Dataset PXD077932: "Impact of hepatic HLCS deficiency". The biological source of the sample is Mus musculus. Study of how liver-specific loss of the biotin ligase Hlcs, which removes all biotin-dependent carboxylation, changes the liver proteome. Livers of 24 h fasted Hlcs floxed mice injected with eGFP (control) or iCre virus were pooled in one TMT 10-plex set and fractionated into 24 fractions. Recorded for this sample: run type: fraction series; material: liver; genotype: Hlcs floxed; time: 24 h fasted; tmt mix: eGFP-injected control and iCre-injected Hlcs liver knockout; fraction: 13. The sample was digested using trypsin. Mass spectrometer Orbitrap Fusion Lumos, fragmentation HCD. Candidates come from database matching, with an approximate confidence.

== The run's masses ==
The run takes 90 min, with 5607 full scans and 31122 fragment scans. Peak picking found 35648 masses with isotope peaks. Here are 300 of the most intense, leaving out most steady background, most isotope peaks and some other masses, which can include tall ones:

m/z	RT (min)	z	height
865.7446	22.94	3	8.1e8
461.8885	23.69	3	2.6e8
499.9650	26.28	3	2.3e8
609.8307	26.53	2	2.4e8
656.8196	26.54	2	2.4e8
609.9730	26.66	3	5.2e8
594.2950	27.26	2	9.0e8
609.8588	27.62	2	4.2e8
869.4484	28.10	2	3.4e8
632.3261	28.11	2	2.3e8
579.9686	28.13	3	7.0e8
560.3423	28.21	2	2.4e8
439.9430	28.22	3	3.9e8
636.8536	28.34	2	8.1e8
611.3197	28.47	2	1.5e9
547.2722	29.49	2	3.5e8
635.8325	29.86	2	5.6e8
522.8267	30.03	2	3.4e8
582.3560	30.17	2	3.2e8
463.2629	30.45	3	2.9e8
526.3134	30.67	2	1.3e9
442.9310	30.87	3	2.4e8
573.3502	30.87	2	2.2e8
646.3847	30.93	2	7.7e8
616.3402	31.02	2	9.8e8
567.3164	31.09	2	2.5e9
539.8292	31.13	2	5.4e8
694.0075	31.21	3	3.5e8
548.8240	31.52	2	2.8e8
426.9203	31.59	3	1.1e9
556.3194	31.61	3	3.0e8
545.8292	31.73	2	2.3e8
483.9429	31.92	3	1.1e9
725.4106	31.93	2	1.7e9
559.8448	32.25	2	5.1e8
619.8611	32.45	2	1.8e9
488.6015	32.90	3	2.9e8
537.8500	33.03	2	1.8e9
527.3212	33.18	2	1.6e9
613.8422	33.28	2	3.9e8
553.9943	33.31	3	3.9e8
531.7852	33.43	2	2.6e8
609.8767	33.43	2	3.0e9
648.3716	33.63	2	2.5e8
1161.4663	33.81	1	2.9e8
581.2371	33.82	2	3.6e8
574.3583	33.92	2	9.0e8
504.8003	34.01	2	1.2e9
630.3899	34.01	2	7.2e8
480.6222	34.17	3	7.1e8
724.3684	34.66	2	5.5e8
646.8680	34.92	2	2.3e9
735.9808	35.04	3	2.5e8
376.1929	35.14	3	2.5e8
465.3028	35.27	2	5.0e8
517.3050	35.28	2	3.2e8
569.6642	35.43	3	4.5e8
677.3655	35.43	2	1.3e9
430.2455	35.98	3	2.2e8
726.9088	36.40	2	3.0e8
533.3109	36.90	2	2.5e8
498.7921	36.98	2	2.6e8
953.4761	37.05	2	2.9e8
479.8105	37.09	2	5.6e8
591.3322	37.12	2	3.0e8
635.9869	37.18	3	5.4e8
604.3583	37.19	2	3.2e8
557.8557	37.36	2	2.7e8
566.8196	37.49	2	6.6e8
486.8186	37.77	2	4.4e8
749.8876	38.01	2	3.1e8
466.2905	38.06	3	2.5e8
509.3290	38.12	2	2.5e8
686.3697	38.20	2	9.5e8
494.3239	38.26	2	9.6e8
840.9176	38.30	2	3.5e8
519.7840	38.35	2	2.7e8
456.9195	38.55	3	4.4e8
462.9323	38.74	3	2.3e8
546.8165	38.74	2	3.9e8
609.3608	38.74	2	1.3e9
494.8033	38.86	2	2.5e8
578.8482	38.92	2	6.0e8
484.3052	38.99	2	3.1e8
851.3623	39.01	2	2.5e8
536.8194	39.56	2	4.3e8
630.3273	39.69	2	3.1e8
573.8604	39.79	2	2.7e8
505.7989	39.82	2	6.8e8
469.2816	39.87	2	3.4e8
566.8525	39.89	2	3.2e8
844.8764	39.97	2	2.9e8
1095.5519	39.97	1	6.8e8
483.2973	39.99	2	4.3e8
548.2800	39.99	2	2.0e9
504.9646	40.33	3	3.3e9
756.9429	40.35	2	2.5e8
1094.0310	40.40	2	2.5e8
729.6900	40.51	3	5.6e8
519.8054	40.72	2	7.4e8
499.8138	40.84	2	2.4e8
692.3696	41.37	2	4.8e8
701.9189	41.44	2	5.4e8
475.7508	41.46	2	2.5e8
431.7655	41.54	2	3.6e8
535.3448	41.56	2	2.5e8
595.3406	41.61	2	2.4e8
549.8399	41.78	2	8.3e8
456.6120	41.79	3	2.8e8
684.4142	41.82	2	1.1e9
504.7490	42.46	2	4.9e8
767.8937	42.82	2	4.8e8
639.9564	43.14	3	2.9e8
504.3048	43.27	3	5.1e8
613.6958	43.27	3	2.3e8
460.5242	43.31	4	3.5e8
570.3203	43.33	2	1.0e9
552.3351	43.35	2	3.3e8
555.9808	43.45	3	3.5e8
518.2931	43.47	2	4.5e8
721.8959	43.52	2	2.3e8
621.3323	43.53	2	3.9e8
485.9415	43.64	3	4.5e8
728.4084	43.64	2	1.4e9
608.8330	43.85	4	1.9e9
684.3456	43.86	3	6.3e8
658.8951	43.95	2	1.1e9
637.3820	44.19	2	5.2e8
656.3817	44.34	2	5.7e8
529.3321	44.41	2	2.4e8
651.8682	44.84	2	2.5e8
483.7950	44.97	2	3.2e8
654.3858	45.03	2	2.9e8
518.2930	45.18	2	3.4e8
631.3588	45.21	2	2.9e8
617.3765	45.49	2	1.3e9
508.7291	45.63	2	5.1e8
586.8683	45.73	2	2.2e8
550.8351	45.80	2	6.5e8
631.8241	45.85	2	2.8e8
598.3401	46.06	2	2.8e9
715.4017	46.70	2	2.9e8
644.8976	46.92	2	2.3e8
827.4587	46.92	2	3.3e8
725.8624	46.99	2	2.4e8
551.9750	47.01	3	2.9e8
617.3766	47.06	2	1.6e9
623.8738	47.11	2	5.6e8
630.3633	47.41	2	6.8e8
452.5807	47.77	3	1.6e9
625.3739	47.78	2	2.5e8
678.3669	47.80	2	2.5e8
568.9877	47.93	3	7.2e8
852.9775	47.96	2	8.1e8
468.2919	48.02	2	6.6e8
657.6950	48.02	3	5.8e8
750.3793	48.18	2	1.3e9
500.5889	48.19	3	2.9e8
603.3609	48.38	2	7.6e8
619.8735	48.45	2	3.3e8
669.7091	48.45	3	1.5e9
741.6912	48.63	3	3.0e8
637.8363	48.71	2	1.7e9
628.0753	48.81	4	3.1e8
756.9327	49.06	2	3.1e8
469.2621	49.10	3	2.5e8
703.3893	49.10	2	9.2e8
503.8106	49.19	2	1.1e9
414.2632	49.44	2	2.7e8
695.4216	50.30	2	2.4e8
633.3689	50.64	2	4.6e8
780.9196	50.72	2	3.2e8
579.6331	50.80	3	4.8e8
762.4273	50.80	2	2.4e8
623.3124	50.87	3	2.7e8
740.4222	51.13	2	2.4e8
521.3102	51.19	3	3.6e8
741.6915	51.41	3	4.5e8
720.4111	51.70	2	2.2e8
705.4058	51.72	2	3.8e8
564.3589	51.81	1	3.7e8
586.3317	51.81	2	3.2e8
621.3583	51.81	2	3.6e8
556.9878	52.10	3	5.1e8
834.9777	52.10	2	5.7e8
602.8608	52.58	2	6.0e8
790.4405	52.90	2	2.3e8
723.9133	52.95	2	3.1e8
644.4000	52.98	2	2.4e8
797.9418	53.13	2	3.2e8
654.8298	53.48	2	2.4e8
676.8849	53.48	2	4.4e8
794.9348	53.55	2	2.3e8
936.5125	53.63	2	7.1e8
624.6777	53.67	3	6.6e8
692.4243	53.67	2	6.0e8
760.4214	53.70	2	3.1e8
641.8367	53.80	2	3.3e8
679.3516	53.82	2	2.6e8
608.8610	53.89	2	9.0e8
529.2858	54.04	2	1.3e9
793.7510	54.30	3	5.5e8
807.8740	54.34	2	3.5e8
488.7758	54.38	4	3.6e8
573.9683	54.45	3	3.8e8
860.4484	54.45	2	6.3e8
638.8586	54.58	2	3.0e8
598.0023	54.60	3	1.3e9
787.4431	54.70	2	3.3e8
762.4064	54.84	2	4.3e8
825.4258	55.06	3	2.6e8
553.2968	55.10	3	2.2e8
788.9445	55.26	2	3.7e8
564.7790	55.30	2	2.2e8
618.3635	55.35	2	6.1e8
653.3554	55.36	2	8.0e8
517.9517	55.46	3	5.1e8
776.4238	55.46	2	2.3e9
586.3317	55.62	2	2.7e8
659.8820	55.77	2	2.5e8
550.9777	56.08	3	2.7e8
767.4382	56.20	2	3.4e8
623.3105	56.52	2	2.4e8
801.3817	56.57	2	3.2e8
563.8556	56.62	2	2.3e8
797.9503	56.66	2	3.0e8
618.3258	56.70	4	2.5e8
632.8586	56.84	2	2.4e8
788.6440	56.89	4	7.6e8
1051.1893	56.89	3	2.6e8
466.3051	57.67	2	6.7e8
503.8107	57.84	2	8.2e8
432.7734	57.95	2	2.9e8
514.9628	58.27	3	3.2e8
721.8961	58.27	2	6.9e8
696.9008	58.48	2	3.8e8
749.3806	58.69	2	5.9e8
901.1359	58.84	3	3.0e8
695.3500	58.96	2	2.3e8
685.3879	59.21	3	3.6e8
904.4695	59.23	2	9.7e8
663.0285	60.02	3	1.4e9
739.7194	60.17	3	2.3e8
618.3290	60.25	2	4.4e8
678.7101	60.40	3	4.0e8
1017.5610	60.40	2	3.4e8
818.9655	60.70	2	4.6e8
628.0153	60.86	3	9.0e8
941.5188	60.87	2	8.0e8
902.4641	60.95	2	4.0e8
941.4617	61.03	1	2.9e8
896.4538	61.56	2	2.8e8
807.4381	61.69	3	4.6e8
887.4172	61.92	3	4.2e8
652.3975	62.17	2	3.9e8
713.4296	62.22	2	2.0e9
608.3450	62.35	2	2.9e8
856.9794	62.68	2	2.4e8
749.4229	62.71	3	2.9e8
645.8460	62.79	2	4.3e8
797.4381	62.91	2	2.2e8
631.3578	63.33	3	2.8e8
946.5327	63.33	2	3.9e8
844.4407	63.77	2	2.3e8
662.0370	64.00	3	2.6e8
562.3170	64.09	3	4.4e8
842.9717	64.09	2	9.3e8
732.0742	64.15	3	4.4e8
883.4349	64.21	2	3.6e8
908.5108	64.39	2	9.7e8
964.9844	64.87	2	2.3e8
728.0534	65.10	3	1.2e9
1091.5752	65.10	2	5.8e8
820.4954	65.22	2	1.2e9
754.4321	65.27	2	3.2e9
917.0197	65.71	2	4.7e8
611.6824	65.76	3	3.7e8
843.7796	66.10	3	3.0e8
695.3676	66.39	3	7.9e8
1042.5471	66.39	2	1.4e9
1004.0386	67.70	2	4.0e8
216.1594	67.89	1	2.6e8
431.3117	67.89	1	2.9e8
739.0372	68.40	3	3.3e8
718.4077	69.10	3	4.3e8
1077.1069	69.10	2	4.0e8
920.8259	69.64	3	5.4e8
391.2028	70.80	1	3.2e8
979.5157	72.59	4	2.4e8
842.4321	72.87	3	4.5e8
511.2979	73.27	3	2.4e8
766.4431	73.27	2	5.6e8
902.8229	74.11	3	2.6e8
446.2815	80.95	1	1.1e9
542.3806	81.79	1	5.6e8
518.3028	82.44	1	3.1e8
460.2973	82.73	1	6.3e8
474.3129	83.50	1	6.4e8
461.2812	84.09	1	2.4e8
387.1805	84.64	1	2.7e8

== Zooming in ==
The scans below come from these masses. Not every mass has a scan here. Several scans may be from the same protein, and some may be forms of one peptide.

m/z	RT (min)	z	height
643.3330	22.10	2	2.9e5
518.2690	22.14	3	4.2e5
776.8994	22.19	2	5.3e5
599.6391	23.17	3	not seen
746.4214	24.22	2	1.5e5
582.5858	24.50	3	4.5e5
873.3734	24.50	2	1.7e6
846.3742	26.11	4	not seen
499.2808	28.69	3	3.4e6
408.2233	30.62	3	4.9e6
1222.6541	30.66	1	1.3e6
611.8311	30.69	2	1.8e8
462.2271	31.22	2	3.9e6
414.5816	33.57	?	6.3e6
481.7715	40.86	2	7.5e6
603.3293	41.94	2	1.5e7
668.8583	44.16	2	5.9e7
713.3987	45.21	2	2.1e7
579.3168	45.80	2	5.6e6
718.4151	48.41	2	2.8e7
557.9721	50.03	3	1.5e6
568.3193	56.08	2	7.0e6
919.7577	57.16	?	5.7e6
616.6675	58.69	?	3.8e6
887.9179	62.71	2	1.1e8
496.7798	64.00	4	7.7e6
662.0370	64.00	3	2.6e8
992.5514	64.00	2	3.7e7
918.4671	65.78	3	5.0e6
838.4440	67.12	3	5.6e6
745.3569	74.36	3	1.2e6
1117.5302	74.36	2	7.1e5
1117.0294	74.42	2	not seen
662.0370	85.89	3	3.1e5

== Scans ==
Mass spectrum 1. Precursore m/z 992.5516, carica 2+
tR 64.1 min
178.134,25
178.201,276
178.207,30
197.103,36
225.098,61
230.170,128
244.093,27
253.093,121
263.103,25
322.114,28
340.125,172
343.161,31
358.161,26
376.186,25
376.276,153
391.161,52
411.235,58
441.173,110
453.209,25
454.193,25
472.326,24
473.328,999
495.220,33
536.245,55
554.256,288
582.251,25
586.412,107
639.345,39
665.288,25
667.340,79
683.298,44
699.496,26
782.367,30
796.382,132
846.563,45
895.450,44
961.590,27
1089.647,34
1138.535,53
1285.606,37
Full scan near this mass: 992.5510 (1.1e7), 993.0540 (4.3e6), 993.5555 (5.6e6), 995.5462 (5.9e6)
Assignments:
int(SH-CO)	197.103
int(SH)	225.098
whole tag	230.170
int(QD)	244.093
int(HD)	253.093
int(DF)	263.103
int(SHD-H2O)	322.114
int(SHD)	340.125
int(VQD)	343.161
int(DIE)	358.161
int(DFL)	376.186
y1	376.276
int(QDF)	391.161
int(TSHD)	441.173
int(SHDI)	453.209
y2	473.328
int(HDIE)	495.220
b5-H2O	536.245
b5	554.256
y3	586.412
a6	639.345
b6	667.340
y4	699.496
b7	796.382
y5	846.563
b8	895.450
y6	961.590
y7	1089.647
b10	1138.535
b11	1285.606
Rank 1: ITSHDIEVQDFLIPK(tmt) 99%
Source protein: Cytochrome P450 2D9 (Cyp2d9, P11714)

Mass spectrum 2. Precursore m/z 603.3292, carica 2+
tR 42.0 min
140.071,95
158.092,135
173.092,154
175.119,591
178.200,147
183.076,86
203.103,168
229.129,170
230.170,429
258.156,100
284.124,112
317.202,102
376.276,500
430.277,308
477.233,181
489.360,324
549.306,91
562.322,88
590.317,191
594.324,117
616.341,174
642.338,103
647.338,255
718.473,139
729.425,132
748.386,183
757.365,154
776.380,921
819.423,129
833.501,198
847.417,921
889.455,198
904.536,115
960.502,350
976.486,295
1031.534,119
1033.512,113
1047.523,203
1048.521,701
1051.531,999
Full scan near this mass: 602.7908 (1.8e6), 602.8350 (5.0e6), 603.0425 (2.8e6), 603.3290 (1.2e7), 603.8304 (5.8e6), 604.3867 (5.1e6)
Assignments:
y1-NH3	158.092
y1	175.119
y2-NH3	229.129
whole tag	230.170
b1	317.202
y4	430.277
b2	477.233
a3	562.322
b3	590.317
parent-H2O²⁺	594.324
y6	616.341
b4	647.338
y7	729.425
a5	748.386
b5	776.380
a6	819.423
b6	847.417
y8	889.455
b7	960.502
b8	1031.534
Rank 1: (tmt)-SC(cam)LGEALAR 98%
Source protein: Cytochrome P450 2D9 (Cyp2d9, P11714) (or a close relative)

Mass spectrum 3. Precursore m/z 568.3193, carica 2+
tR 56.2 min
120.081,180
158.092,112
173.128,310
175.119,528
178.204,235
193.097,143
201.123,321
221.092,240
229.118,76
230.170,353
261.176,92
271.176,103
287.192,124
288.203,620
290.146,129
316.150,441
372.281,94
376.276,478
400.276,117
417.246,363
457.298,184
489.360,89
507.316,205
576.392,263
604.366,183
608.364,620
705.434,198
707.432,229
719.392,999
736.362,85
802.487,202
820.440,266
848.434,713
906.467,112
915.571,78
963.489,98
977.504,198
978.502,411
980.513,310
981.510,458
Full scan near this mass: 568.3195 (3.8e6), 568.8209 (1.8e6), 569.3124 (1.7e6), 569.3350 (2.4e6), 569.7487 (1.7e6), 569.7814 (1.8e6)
Assignments:
immonium F	120.081
y1-NH3	158.092
y1	175.119
whole tag	230.170
y2-NH3	271.176
b1	287.192
y2	288.203
a2	372.281
b2	400.276
y3	417.246
b3	457.298
b4	604.366
b5	719.392
y6	736.362
a6	820.440
b6	848.434
Rank 1: (tmt)-GLGFDEIR 99%
Source protein: Syntaxin-8 (Stx8, O88983)

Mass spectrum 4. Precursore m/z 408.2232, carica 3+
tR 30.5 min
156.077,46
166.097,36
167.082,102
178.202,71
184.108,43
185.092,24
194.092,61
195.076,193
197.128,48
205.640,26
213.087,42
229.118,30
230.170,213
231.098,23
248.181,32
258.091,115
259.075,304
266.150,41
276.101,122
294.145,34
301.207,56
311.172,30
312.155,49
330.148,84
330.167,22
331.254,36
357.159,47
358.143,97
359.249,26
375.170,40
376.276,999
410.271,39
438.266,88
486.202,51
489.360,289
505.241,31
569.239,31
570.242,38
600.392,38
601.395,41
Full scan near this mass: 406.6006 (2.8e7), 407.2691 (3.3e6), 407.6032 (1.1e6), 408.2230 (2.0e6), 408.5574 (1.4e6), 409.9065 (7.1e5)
Assignments:
int(ET-H2O)	213.087
int(VE)	229.118
whole tag	230.170
int(ET)	231.098
b2-H2O	258.091
b2-NH3	259.075
b2	276.101
b3-CH4SO	311.172
int(VET-H2O)	312.155
int(VET)	330.167
b3-H2O	357.159
b3-NH3	358.143
y1-NH3	359.249
b3	375.170
y1	376.276
b4-H2O	486.202
y2	489.360
y3-H2O	600.392
Rank 1: QM(ox)VETELK(tmt) 99%
Source protein: 14-3-3 protein epsilon (Ywhae, P62259)

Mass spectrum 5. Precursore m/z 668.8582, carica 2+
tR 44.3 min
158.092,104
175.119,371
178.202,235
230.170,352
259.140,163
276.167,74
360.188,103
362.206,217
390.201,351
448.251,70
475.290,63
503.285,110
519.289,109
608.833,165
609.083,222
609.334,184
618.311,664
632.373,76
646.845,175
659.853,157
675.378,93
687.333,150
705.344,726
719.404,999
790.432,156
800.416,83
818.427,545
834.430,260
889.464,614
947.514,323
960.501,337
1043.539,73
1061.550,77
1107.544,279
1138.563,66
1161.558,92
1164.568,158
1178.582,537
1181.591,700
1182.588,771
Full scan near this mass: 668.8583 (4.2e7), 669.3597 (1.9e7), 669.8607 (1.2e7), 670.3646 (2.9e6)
Assignments:
y1-NH3	158.092
y1	175.119
whole tag	230.170
y2-NH3	259.140
y2	276.167
y3-NH3	360.188
a1	362.206
b1	390.201
y4	448.251
a2	475.290
b2	503.285
y5	519.289
b3	618.311
y6	632.373
parent-H2O²⁺	659.853
b4-H2O	687.333
b4	705.344
y7	719.404
a5	790.432
b5-H2O	800.416
b5	818.427
y8	834.430
b6	889.464
y9	947.514
b7	960.501
b8-H2O	1043.539
b8	1061.550
Rank 1: (tmt)-C(cam)LDSIAATTR 99%
Source protein: Methyltransferase-like 26 (Mettl26, Q9DCS2)

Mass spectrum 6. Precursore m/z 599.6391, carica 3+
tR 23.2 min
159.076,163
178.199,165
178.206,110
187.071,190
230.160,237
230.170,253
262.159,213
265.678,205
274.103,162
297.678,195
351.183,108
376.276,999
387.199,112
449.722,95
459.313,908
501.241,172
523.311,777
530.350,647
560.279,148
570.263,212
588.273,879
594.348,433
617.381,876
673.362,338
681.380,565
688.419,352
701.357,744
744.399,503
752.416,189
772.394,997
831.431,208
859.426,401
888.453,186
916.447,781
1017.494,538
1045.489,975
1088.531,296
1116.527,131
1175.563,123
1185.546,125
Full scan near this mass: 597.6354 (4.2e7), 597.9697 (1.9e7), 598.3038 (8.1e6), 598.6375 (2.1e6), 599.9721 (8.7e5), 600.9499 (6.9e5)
Assignments:
int(AS)	159.076
int(GE)	187.071
a2	230.160
whole tag	230.170
y2²⁺	262.159
y3-CH4SO²⁺	265.678
int(SGE)	274.103
y3²⁺	297.678
b6²⁺	351.183
y1	376.276
b3	387.199
b9-H2O²⁺	449.722
y2-CH4SO	459.313
b4	501.241
y2	523.311
y3-CH4SO	530.350
a5	560.279
b5-H2O	570.263
b5	588.273
y3	594.348
y4-CH4SO	617.381
a6	673.362
y4	681.380
y5-CH4SO	688.419
b6	701.357
a7	744.399
y5	752.416
b7	772.394
a8	831.431
b8	859.426
a9	888.453
b9	916.447
a10	1017.494
b10	1045.489
a11	1088.531
b11	1116.527
b12-H2O	1185.546
Rank 1: RTENSLASGEASAM(ox)K(tmt) 99%
Source protein: Spliceosome associated factor 3, U4/U6 recycling protein (Sart3, Q9JLI8)

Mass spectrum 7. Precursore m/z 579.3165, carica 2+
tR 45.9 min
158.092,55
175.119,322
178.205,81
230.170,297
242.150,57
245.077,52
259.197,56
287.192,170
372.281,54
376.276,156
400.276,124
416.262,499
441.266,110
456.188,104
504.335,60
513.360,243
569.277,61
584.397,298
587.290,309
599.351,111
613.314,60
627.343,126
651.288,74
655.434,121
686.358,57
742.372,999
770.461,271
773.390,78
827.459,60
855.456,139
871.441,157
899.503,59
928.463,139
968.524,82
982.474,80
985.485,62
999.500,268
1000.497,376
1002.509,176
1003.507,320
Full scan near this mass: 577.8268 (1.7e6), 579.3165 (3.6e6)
Assignments:
y1-NH3	158.092
y1	175.119
whole tag	230.170
a1	259.197
b1	287.192
y3	416.262
b3	441.266
int(PGWD)	456.188
a4	599.351
b4	627.343
b5	742.372
a6	827.459
b6	855.456
y7	871.441
Rank 1: (tmt)-GPGWDLQR 99%
Source protein: Spliceosome associated factor 3, U4/U6 recycling protein (Sart3, Q9JLI8)
Apparently also in the isolation window: (tmt)-GILAADESVGTM(ox)GNR (3+), giving b2 400.276, b3 513.360, b4 584.397, y6 651.288, b5 655.434, b6 770.461, b7 899.503

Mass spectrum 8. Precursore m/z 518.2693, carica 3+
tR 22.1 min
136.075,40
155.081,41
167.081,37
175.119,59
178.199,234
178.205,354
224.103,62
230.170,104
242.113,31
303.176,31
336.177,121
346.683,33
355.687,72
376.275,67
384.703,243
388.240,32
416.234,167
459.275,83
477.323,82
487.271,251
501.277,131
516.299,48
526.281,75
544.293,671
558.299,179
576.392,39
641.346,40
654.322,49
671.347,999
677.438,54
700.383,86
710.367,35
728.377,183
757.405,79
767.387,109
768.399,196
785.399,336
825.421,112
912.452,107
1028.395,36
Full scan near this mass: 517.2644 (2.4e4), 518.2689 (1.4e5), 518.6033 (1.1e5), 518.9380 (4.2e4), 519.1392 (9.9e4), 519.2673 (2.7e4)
Assignments:
int(GP)	155.081
y1	175.119
int(GPS-H2O)	224.103
whole tag	230.170
int(GPS)	242.113
y3	303.176
y7²⁺	336.177
y8²⁺	384.703
a2	388.240
b2	416.234
a3	459.275
b3	487.271
y5	501.277
a4	516.299
b4-H2O	526.281
b4	544.293
y6	558.299
b5	641.346
y7-NH3	654.322
y7	671.347
a6	700.383
b6-H2O	710.367
b6	728.377
a7	757.405
b7-H2O	767.387
y8	768.399
b7	785.399
y9	825.421
y10	912.452
Rank 1: (tmt)-GEAGPSGPP(ox)GPTGAR 90%
Source protein: Collagen alpha-1(I) chain (Col1a1, P11087)

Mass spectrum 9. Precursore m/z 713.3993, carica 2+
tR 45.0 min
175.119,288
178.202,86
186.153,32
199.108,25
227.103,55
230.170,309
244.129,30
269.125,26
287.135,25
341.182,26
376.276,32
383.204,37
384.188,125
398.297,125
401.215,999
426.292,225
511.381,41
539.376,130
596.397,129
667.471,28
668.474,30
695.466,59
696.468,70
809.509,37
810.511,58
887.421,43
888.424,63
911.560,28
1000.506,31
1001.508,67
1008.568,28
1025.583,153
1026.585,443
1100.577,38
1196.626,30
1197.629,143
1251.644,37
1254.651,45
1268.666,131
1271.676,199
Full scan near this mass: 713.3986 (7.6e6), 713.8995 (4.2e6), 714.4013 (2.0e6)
Assignments:
y1	175.119
int(PE-CO)	199.108
int(PE)	227.103
whole tag	230.170
y2-NH3	287.135
y3-H2O	383.204
y3-NH3	384.188
a2	398.297
y3	401.215
b2	426.292
a3	511.381
b3	539.376
b4	596.397
a5	667.471
b5	695.466
b6	809.509
y8	887.421
y9	1000.506
b8	1025.583
Rank 1: (tmt)-PVIGVNTDPER 99%
Source protein: NAD kinase 2, mitochondrial (Nadk2, Q8C5H8)

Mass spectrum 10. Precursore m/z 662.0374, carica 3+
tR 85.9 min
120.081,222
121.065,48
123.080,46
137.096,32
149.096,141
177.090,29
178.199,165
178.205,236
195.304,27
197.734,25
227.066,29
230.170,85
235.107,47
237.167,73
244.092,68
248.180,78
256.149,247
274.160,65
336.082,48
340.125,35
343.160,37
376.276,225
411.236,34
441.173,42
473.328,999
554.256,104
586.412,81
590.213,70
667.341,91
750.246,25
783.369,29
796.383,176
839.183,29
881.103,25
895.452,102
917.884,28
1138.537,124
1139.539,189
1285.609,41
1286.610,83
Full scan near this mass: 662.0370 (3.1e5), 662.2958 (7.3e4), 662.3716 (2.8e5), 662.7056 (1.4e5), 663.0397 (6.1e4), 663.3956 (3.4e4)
The same neutral mass as scan 1, in a different charge state, but 22 min later. Shared peaks include that scan's b6, b7, b8, b10, b11, y1, y2 and y3.
Assignments:
immonium F	120.081
whole tag	230.170
y2²⁺	237.167
int(QD)	244.092
int(SHD)	340.125
int(VQD)	343.160
y1	376.276
int(TSHD)	441.173
y2	473.328
b5	554.256
y3	586.412
b6	667.341
b7	796.383
b8	895.452
b10	1138.537
b11	1285.609
Rank 1: ITSHDIEVQDFLIPK(tmt) 99%
Source protein: Cytochrome P450 2D9 (Cyp2d9, P11714)

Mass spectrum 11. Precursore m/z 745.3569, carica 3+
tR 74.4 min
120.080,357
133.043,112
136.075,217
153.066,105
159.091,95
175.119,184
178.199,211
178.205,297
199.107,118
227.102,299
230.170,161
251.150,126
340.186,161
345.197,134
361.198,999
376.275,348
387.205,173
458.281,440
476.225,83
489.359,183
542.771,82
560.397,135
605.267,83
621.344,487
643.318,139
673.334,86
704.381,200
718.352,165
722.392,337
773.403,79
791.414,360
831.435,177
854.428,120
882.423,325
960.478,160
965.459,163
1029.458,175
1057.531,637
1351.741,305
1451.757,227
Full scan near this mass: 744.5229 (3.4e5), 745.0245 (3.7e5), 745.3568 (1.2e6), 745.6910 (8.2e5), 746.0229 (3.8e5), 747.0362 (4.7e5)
Assignments:
immonium F	120.080
immonium C(cam)	133.043
immonium Y	136.075
immonium W	159.091
y1	175.119
int(PE-CO)	199.107
int(PE)	227.102
whole tag	230.170
int(PEL)	340.186
b1	345.197
y2	361.198
b2	458.281
y3	476.225
y4	605.267
b3	621.344
b4-H2O	704.381
y5	718.352
b4	722.392
y6	831.435
a5	854.428
b5	882.423
y7	960.478
b6-CH4SO	965.459
b6	1029.458
y8	1057.531
Rank 1: (tmt)-DLYTC(cam)M(ox)FPELIEDWR with an M+1 precursor 99%
Source protein: Sialate O-acetylesterase (Siae, P70665)

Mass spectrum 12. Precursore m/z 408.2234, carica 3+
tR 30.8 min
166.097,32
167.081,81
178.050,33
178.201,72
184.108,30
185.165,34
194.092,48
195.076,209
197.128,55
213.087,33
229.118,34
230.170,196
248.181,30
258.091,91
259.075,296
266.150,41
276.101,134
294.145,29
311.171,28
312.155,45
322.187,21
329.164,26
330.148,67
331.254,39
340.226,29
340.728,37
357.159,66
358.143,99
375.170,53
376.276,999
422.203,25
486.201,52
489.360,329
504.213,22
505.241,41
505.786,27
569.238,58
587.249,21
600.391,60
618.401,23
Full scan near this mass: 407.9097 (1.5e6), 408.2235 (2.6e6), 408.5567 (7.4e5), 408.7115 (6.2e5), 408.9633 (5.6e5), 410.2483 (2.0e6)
The same precursor as scan 4 and at about the same time. Shared peaks include scan 4's b2, b3, y1 and y2.
Assignments:
int(VE)	229.118
whole tag	230.170
b2-H2O	258.091
b2-NH3	259.075
b2	276.101
b3-CH4SO	311.171
b3-H2O	357.159
b3-NH3	358.143
b3	375.170
y1	376.276
b4-H2O	486.201
y2	489.360
b4	504.213
b5-H2O	587.249
y3-H2O	600.391
y3	618.401
Rank 1: QM(ox)VETELK(tmt) 99%
Source protein: 14-3-3 protein epsilon (Ywhae, P62259)

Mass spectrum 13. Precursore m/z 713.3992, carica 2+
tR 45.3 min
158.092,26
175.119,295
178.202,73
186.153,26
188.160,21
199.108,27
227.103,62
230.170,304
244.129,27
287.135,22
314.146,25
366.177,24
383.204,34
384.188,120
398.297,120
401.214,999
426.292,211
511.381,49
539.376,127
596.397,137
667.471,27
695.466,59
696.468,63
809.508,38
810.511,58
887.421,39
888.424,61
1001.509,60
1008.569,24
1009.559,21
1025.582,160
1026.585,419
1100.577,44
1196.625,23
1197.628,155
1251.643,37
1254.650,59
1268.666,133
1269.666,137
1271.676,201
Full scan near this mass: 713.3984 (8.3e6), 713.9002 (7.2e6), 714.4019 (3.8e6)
The same precursor as scan 9 and at about the same time. Shared peaks include that scan's b3, b4, b5, b6, b8, y1, y3 and y8.
Assignments:
y1-NH3	158.092
y1	175.119
int(PE-CO)	199.108
int(PE)	227.103
whole tag	230.170
y2-NH3	287.135
y3-H2O	383.204
y3-NH3	384.188
a2	398.297
y3	401.214
b2	426.292
a3	511.381
b3	539.376
b4	596.397
a5	667.471
b5	695.466
b6	809.508
y8	887.421
b8	1025.582
Rank 1: (tmt)-PVIGVNTDPER 99%
Source protein: NAD kinase 2, mitochondrial (Nadk2, Q8C5H8)

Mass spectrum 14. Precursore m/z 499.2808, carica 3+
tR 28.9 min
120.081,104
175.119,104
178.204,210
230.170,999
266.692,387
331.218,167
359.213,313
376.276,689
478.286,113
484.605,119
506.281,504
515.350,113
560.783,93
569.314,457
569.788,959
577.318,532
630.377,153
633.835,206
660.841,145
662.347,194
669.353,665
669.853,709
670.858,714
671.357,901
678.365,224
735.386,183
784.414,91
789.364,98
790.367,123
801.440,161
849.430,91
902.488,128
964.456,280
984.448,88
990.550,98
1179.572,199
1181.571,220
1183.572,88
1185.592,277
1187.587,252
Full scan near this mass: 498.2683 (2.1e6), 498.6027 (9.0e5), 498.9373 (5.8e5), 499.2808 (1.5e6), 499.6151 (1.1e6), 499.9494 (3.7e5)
Assignments:
immonium F	120.081
whole tag	230.170
y2²⁺	266.692
a1	331.218
b1	359.213
y1	376.276
a2	478.286
b2	506.281
y2-NH3	515.350
b8²⁺	560.783
y8²⁺	569.314
b3	577.318
y3-NH3	630.377
b4	678.365
b5	735.386
y5-NH3	801.440
b6	849.430
y6-NH3	902.488
b7	964.456
y7	990.550
Rank 1: (tmt)-EFATGNDRK(tmt) 99%
Source protein: 14-3-3 protein epsilon (Ywhae, P62259)

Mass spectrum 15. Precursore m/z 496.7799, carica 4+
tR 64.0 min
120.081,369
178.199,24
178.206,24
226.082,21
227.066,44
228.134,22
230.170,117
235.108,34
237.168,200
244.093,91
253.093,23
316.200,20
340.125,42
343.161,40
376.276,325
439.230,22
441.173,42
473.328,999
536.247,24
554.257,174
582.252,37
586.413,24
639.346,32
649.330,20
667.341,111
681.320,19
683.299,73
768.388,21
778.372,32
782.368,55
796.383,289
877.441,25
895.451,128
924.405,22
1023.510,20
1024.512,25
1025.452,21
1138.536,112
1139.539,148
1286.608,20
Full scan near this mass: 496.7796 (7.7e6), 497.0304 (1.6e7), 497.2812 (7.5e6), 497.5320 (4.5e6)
Same neutral mass as scan 10, in a different charge state, but 22 min earlier. The peaks in common include that scan's b6, b7, b8, b10, y1, y2, y2²⁺ and y3.
Assignments:
immonium F	120.081
int(VQ)	228.134
whole tag	230.170
y2²⁺	237.168
int(QD)	244.093
int(HD)	253.093
int(SHD)	340.125
int(VQD)	343.161
y1	376.276
b4	439.230
int(TSHD)	441.173
y2	473.328
b5-H2O	536.247
b5	554.257
y3	586.413
a6	639.346
b6-H2O	649.330
b6	667.341
a7	768.388
b7-H2O	778.372
b7	796.383
b8-H2O	877.441
b8	895.451
b9	1023.510
b9 iso1	1024.512
b10	1138.536
b10 iso1	1139.539
Rank 1: ITSHDIEVQDFLIPK(tmt) 99%
Source protein: Cytochrome P450 2D9 (Cyp2d9, P11714)

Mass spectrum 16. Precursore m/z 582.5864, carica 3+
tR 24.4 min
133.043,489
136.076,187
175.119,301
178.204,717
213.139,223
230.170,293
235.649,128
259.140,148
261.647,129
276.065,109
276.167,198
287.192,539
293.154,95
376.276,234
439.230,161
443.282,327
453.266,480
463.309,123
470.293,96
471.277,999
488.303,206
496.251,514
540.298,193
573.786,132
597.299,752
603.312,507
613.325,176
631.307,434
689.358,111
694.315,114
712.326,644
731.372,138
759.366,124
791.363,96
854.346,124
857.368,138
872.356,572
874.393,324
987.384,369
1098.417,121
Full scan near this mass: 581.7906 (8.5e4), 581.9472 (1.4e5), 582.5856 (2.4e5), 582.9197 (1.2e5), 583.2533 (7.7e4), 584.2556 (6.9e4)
Assignments:
immonium C(cam)	133.043
immonium Y	136.076
y1	175.119
whole tag	230.170
y2-NH3	259.140
int(DC(cam))	276.065
y2	276.167
b1	287.192
y3	439.230
a3	443.282
b3-H2O	453.266
b3	471.277
y4	496.251
y5	597.299
a4	603.312
b4	631.307
y6-H2O	694.315
y6	712.326
a5	731.372
b5	759.366
y7-H2O	854.346
b6-NH3	857.368
y7	872.356
b6	874.393
y8	987.384
y9-NH3	1098.417
Rank 1: (tmt)-GPSC(cam)QDC(cam)DTGYTR 99%
Source protein: Basement membrane-specific heparan sulfate proteoglycan core protein (Hspg2, Q05793)

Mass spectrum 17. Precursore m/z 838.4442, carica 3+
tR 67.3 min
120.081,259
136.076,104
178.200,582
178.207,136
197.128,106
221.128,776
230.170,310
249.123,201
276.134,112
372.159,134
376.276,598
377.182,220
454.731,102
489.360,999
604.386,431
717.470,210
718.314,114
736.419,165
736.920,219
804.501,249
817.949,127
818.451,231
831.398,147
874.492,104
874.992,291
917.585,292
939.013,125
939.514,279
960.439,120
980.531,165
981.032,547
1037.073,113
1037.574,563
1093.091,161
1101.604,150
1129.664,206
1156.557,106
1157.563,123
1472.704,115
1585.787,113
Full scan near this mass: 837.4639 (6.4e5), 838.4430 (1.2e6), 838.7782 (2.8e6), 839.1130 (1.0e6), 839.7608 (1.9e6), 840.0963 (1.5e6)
Assignments:
immonium F	120.081
immonium Y	136.076
a2	221.128
whole tag	230.170
b2	249.123
int(FQ)	276.134
y1	376.276
b3	377.182
y2	489.360
y3	604.386
y4	717.470
y11²⁺	736.419
y11²⁺ iso1	736.920
y5	804.501
y12²⁺	817.949
y12²⁺ iso1	818.451
y13²⁺	874.492
y6	917.585
y14²⁺	939.013
y14²⁺ iso1	939.514
y8	1129.664
Rank 1: TFQLM(ox)ELYGREPDLSLDIK(tmt) 99%
Source protein: Major urinary protein 3 (Mup3, P04939)

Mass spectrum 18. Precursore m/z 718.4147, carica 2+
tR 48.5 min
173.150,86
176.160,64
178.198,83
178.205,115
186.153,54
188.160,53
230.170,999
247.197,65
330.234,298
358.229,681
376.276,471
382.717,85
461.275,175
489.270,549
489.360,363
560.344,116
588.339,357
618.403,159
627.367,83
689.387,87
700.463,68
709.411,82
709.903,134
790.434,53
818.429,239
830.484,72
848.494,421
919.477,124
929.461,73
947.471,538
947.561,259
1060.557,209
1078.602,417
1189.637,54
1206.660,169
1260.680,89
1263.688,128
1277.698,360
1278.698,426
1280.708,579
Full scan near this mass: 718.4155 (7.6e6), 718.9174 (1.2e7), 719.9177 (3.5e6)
Relative to scan 12, this peptide measures about 213.17 Da heavier. Recurring here: scan 12's y1, y2 and y3. Moved by the same mass: scan 12's b2 to 489.270, b3 to 588.339.
Assignments:
whole tag	230.170
a1	330.234
b1	358.229
y1	376.276
a2	461.275
b2	489.270
y2	489.360
a3	560.344
b3	588.339
y3	618.403
parent-H2O²⁺	709.411
parent-NH3²⁺	709.903
a5	790.434
b5	818.429
y5-H2O	830.484
y5	848.494
a6	919.477
b6-H2O	929.461
b6	947.471
y6	947.561
b7	1060.557
y7	1078.602
Rank 1: (tmt)-QMVETELK(tmt) 99%
Source protein: 14-3-3 protein epsilon (Ywhae, P62259)

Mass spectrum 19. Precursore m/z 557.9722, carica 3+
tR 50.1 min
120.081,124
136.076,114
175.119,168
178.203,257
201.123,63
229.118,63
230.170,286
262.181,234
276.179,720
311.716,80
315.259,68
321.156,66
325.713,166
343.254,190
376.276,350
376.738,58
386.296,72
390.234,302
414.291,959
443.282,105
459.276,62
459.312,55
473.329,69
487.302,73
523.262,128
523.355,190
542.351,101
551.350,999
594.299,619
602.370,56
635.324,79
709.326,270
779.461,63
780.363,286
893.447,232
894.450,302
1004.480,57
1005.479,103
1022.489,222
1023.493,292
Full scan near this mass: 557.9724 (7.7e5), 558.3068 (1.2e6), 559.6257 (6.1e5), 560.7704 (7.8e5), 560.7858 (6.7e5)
Assignments:
immonium Y	136.076
y1	175.119
int(VE-CO)	201.123
int(VE)	229.118
whole tag	230.170
b3²⁺	276.179
a1	315.259
y2-NH3	321.156
b4²⁺	325.713
b1	343.254
a2	386.296
b5²⁺	390.234
b2	414.291
y4	523.262
a3	523.355
b3	551.350
y5	594.299
y6	709.326
b5	779.461
y7	780.363
y8	893.447
y9-H2O	1004.480
y9	1022.489
Rank 1: (tmt)-IAHVELADAGQYR 99%
Source protein: Basement membrane-specific heparan sulfate proteoglycan core protein (Hspg2, Q05793)

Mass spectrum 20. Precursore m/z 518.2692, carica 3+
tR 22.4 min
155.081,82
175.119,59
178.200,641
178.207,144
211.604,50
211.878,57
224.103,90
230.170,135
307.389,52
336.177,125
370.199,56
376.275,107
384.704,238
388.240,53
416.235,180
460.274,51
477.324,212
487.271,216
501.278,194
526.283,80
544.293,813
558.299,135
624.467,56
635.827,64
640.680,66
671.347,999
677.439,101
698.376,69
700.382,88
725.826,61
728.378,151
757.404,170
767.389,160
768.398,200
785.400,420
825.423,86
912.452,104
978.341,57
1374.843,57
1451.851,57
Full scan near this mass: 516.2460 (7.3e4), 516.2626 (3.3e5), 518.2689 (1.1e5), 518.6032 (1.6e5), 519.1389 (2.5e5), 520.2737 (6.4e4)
The same precursor as scan 8 and at about the same time. Recurring here: scan 8's y5, y6, y7, y7²⁺, y8, y8²⁺, y9 and y10.
Assignments:
int(GP)	155.081
y1	175.119
whole tag	230.170
y7²⁺	336.177
y8²⁺	384.704
a2	388.240
b2	416.235
b3	487.271
y5	501.278
b4-H2O	526.283
b4	544.293
y6	558.299
y7	671.347
a6	700.382
b6	728.378
a7	757.404
b7-H2O	767.389
y8	768.398
b7	785.400
y9	825.423
y10	912.452
Rank 1: (tmt)-GEAGPSGPP(ox)GPTGAR 90%
Source protein: Collagen alpha-1(I) chain (Col1a1, P11087)

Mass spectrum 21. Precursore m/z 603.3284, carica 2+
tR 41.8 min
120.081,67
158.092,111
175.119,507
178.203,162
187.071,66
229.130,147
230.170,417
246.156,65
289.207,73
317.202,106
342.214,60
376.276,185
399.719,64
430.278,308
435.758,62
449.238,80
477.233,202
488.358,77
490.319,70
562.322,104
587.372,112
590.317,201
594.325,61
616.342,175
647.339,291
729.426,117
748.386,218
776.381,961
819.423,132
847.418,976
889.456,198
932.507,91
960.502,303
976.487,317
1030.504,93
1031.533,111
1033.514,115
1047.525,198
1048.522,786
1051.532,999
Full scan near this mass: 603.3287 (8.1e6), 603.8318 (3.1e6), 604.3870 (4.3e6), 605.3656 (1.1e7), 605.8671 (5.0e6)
The same precursor as scan 2 and at about the same time. The peaks in common include scan 2's b6, b7, b8, y1, y4, y6, y7 and y8.
Assignments:
y1-NH3	158.092
y1	175.119
int(GE)	187.071
y2-NH3	229.130
whole tag	230.170
y2	246.156
a1	289.207
b1	317.202
y3-NH3	342.214
y4	430.278
a2	449.238
b2	477.233
a3	562.322
b3	590.317
parent-H2O²⁺	594.325
y6	616.342
b4	647.339
y7	729.426
a5	748.386
b5	776.381
a6	819.423
b6	847.418
y8	889.456
a7	932.507
b7	960.502
b8	1031.533
Rank 1: (tmt)-SC(cam)LGEALAR 98%
Source protein: Cytochrome P450 2D9 (Cyp2d9, P11714) (or a close relative)

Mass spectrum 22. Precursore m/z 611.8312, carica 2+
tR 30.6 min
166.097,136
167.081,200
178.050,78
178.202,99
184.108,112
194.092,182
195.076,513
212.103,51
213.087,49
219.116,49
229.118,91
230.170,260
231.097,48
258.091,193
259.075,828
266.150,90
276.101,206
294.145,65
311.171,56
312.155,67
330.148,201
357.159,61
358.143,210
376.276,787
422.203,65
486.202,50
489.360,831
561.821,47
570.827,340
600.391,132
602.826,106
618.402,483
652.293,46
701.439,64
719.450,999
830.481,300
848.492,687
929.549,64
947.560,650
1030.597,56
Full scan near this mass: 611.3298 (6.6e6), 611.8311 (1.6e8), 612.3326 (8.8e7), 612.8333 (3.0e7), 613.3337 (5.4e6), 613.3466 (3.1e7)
The same neutral mass as scan 4, at another charge and at about the same time. Shared peaks include that scan's b2, y1 and y2.
Assignments:
b2-CH4SO	212.103
int(ET-H2O)	213.087
int(VE)	229.118
whole tag	230.170
int(ET)	231.097
b2-H2O	258.091
b2-NH3	259.075
b2	276.101
b3-CH4SO	311.171
b3-H2O	357.159
b3-NH3	358.143
y1	376.276
b4-H2O	486.202
y2	489.360
y3-H2O	600.391
parent-H2O²⁺	602.826
y3	618.402
y4-H2O	701.439
y4	719.450
y5-H2O	830.481
y5	848.492
y6-H2O	929.549
y6	947.560
y7-CH4SO	1030.597
Rank 1: QM(ox)VETELK(tmt) 99%
Source protein: 14-3-3 protein epsilon (Ywhae, P62259)

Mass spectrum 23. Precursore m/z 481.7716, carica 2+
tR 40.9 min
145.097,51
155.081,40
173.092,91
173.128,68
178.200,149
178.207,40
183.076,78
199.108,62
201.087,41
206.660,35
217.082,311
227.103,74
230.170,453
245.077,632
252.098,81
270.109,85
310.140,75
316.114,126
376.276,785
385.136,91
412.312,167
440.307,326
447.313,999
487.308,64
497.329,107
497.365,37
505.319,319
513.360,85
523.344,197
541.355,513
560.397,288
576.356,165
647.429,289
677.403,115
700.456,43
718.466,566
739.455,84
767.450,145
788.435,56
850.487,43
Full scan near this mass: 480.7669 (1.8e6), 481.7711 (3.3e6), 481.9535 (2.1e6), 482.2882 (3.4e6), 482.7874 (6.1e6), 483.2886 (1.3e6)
Assignments:
int(EA-CO)	173.092
int(EA-H2O)	183.076
int(EA)	201.087
a2	217.082
whole tag	230.170
b2	245.077
b3	316.114
y1	376.276
b4-H2O	385.136
y2	447.313
y3	560.397
y4	647.429
y5-H2O	700.456
y5	718.466
Rank 1: DEASLAK(tmt) 99%
Source protein: Unconventional myosin-XVIIIa (Myo18a, Q9JMH9)

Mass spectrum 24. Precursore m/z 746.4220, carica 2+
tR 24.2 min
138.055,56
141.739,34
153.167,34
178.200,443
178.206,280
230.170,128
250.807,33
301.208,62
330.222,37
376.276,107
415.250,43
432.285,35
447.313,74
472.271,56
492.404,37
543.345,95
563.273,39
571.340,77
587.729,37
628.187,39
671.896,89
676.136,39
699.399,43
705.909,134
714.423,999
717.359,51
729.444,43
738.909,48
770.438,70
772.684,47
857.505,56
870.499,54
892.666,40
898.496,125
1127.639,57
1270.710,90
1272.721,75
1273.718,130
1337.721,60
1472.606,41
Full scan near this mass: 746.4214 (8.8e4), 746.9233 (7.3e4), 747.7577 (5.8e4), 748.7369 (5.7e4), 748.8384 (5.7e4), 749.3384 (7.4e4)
Assignments:
whole tag	230.170
b1	301.208
y1	376.276
b2	415.250
y2	447.313
b3	472.271
a4	543.345
b4	571.340
b5	699.399
parent-CH4SO²⁺	714.423
y5-CH4SO	729.444
b6	770.438
y6-CH4SO	857.505
a7	870.499
b7	898.496
y9-CH4SO	1127.639
Rank 1: (tmt)-ANGVQAQM(ox)AK(tmt) 99%
Source protein: RNA-binding motif, single-stranded-interacting protein 1 (Rbms1, Q91W59) (or a close relative)

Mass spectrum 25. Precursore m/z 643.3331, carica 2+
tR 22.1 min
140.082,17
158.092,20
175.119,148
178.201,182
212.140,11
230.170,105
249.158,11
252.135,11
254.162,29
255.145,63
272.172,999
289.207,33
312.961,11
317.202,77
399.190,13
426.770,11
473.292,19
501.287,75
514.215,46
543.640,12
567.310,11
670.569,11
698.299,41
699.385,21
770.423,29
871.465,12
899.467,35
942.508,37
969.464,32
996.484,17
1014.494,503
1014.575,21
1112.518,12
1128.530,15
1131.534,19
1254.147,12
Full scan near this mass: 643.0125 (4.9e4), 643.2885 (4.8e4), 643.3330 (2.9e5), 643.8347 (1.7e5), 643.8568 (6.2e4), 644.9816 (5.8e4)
Assignments:
y1-NH3	158.092
y1	175.119
whole tag	230.170
y2-H2O	254.162
y2-NH3	255.145
y2	272.172
a1	289.207
b1	317.202
int(PTAE)	399.190
a3	473.292
b3	501.287
int(PTAED)	514.215
b5	699.385
b6	770.423
b7	899.467
y9	969.464
b8-H2O	996.484
b8	1014.494
Rank 1: (tmt)-SPSPTAEDPR 99%
Source protein: Metastasis-associated protein MTA3 (Mta3, Q924K8)

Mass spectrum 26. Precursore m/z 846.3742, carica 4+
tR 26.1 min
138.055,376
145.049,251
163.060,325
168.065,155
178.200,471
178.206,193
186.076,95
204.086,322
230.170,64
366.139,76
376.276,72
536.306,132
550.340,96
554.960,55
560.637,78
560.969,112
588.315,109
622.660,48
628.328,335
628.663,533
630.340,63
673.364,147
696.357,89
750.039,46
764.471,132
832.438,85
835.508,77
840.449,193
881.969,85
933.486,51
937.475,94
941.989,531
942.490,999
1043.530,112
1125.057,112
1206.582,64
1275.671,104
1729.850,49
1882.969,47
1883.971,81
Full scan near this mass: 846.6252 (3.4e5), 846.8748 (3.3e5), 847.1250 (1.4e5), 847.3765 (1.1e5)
Assignments:
HexNAc fragment oxonium	138.055
HexNAc-2H2O oxonium	168.065
HexNAc-H2O oxonium	186.076
HexNAc oxonium	204.086
whole tag	230.170
HexHexNAc oxonium	366.139
y1	376.276
y2	536.306
Y0³⁺	560.637
Y0³⁺ iso1	560.969
Y1³⁺	628.328
Y1³⁺ iso1	628.663
b4	630.340
y3	673.364
Y3³⁺	750.039
Y0²⁺	840.449
y5	937.475
Y1²⁺	941.989
Y1²⁺ iso1	942.490
Y2²⁺	1043.530
Y1	1882.969
Y1 iso1	1883.971
Rank 1: (tmt)-ASQN(HexNAc2Hex8)ITYHC(cam)K(tmt) 90%
Source protein: Collagen alpha-1(I) chain (Col1a1, P11087) (or a close relative)

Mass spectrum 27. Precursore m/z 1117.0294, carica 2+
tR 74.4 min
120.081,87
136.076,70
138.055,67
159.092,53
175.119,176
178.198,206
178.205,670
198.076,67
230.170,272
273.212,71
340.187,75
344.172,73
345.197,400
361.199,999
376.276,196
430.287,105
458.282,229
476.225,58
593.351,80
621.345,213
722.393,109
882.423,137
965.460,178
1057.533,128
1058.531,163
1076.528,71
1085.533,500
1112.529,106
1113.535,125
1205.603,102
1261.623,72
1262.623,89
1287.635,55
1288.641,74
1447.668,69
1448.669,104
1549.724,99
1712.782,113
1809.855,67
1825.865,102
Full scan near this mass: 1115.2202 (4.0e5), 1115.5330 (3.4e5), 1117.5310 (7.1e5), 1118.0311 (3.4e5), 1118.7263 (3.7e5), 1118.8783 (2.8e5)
Assignments:
immonium F	120.081
immonium Y	136.076
immonium W	159.092
y1	175.119
whole tag	230.170
int(PEL)	340.187
y2-NH3	344.172
b1	345.197
y2	361.199
a2	430.287
b2	458.282
y3	476.225
a3	593.351
b3	621.345
b4	722.393
b5	882.423
b6-CH4SO	965.460
y8	1057.533
y8 iso1	1058.531
b7-CH4SO	1112.529
b7-CH4SO iso1	1113.535
y10-CH4SO	1287.635
y10-CH4SO iso1	1288.641
y11-CH4SO	1447.668
y11-CH4SO iso1	1448.669
Rank 1: (tmt)-DLYTC(cam)M(ox)FPELIEDWR 99%
Source protein: Sialate O-acetylesterase (Siae, P70665)

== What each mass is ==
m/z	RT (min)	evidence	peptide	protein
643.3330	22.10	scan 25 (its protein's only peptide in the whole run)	(tmt)-SPSPTAEDPR	Mta3 (rests on one peptide)
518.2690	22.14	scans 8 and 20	(tmt)-GEAGPSGPP(ox)GPTGAR	Col1a1
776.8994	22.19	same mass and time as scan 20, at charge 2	(tmt)-GEAGPSGPP(ox)GPTGAR	Col1a1
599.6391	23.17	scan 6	RTENSLASGEASAM(ox)K(tmt)	Sart3
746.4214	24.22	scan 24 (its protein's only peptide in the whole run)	(tmt)-ANGVQAQM(ox)AK(tmt)	Rbms1 (or a close relative) (rests on one peptide)
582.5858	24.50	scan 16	(tmt)-GPSC(cam)QDC(cam)DTGYTR	Hspg2
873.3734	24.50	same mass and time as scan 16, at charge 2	(tmt)-GPSC(cam)QDC(cam)DTGYTR	Hspg2
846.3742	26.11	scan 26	(tmt)-ASQN(HexNAc2Hex8)ITYHC(cam)K(tmt)	Col1a1 (or a close relative)
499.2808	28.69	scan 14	(tmt)-EFATGNDRK(tmt)	Ywhae
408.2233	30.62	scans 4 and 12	QM(ox)VETELK(tmt)	Ywhae
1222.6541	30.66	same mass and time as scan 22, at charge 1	QM(ox)VETELK(tmt)	Ywhae
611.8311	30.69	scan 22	QM(ox)VETELK(tmt)	Ywhae
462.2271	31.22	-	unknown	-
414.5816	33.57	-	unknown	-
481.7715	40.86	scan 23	DEASLAK(tmt)	Myo18a
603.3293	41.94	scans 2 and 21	(tmt)-SC(cam)LGEALAR	Cyp2d9 (or a close relative)
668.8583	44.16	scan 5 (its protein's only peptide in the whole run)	(tmt)-C(cam)LDSIAATTR	Mettl26 (rests on one peptide)
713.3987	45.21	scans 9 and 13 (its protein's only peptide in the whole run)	(tmt)-PVIGVNTDPER	Nadk2 (rests on one peptide)
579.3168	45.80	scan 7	(tmt)-GPGWDLQR	Sart3
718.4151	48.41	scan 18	(tmt)-QMVETELK(tmt)	Ywhae
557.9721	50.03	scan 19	(tmt)-IAHVELADAGQYR	Hspg2
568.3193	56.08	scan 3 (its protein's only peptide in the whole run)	(tmt)-GLGFDEIR	Stx8 (rests on one peptide)
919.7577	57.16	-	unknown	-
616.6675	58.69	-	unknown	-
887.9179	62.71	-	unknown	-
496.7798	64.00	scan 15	ITSHDIEVQDFLIPK(tmt)	Cyp2d9
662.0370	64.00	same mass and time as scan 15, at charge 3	ITSHDIEVQDFLIPK(tmt)	Cyp2d9
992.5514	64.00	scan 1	ITSHDIEVQDFLIPK(tmt)	Cyp2d9
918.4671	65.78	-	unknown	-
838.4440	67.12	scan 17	TFQLM(ox)ELYGREPDLSLDIK(tmt)	Mup3
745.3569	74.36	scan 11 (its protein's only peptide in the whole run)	(tmt)-DLYTC(cam)M(ox)FPELIEDWR with an M+1 precursor	Siae (rests on one peptide)
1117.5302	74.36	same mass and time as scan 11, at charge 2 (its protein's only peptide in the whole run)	(tmt)-DLYTC(cam)M(ox)FPELIEDWR with an M+1 precursor	Siae (rests on one peptide)
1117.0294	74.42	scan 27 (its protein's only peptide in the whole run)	(tmt)-DLYTC(cam)M(ox)FPELIEDWR	Siae (rests on one peptide)
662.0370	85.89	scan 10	ITSHDIEVQDFLIPK(tmt)	Cyp2d9

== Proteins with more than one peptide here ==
- Scans 1, 2, 10, 15 and 21: 2 peptides of Cytochrome P450 2D9 (Cyp2d9, P11714). These scans cover residues 380-394 and 445-453 of its 504 residues. 1 of the peptides could also come from a close relative.
- Scans 4, 12, 14, 18 and 22: 2 peptides of 14-3-3 protein epsilon (Ywhae, P62259). These scans cover residues 87-94 and 134-142 of its 255 residues.
- Scans 6 and 7: 2 peptides of Spliceosome associated factor 3, U4/U6 recycling protein (Sart3, Q9JLI8). These scans cover residues 52-59 and 647-661 of its 962 residues.
- Scans 8, 20 and 26: 2 peptides of Collagen alpha-1(I) chain (Col1a1, P11087). These scans cover residues 771-785 and 1351-1360 of its 1453 residues. 1 of the peptides could also come from a close relative.
- Scans 16 and 19: 2 peptides of Basement membrane-specific heparan sulfate proteoglycan core protein (Hspg2, Q05793). These scans cover residues 1134-1146 and 2863-2875 of its 3707 residues.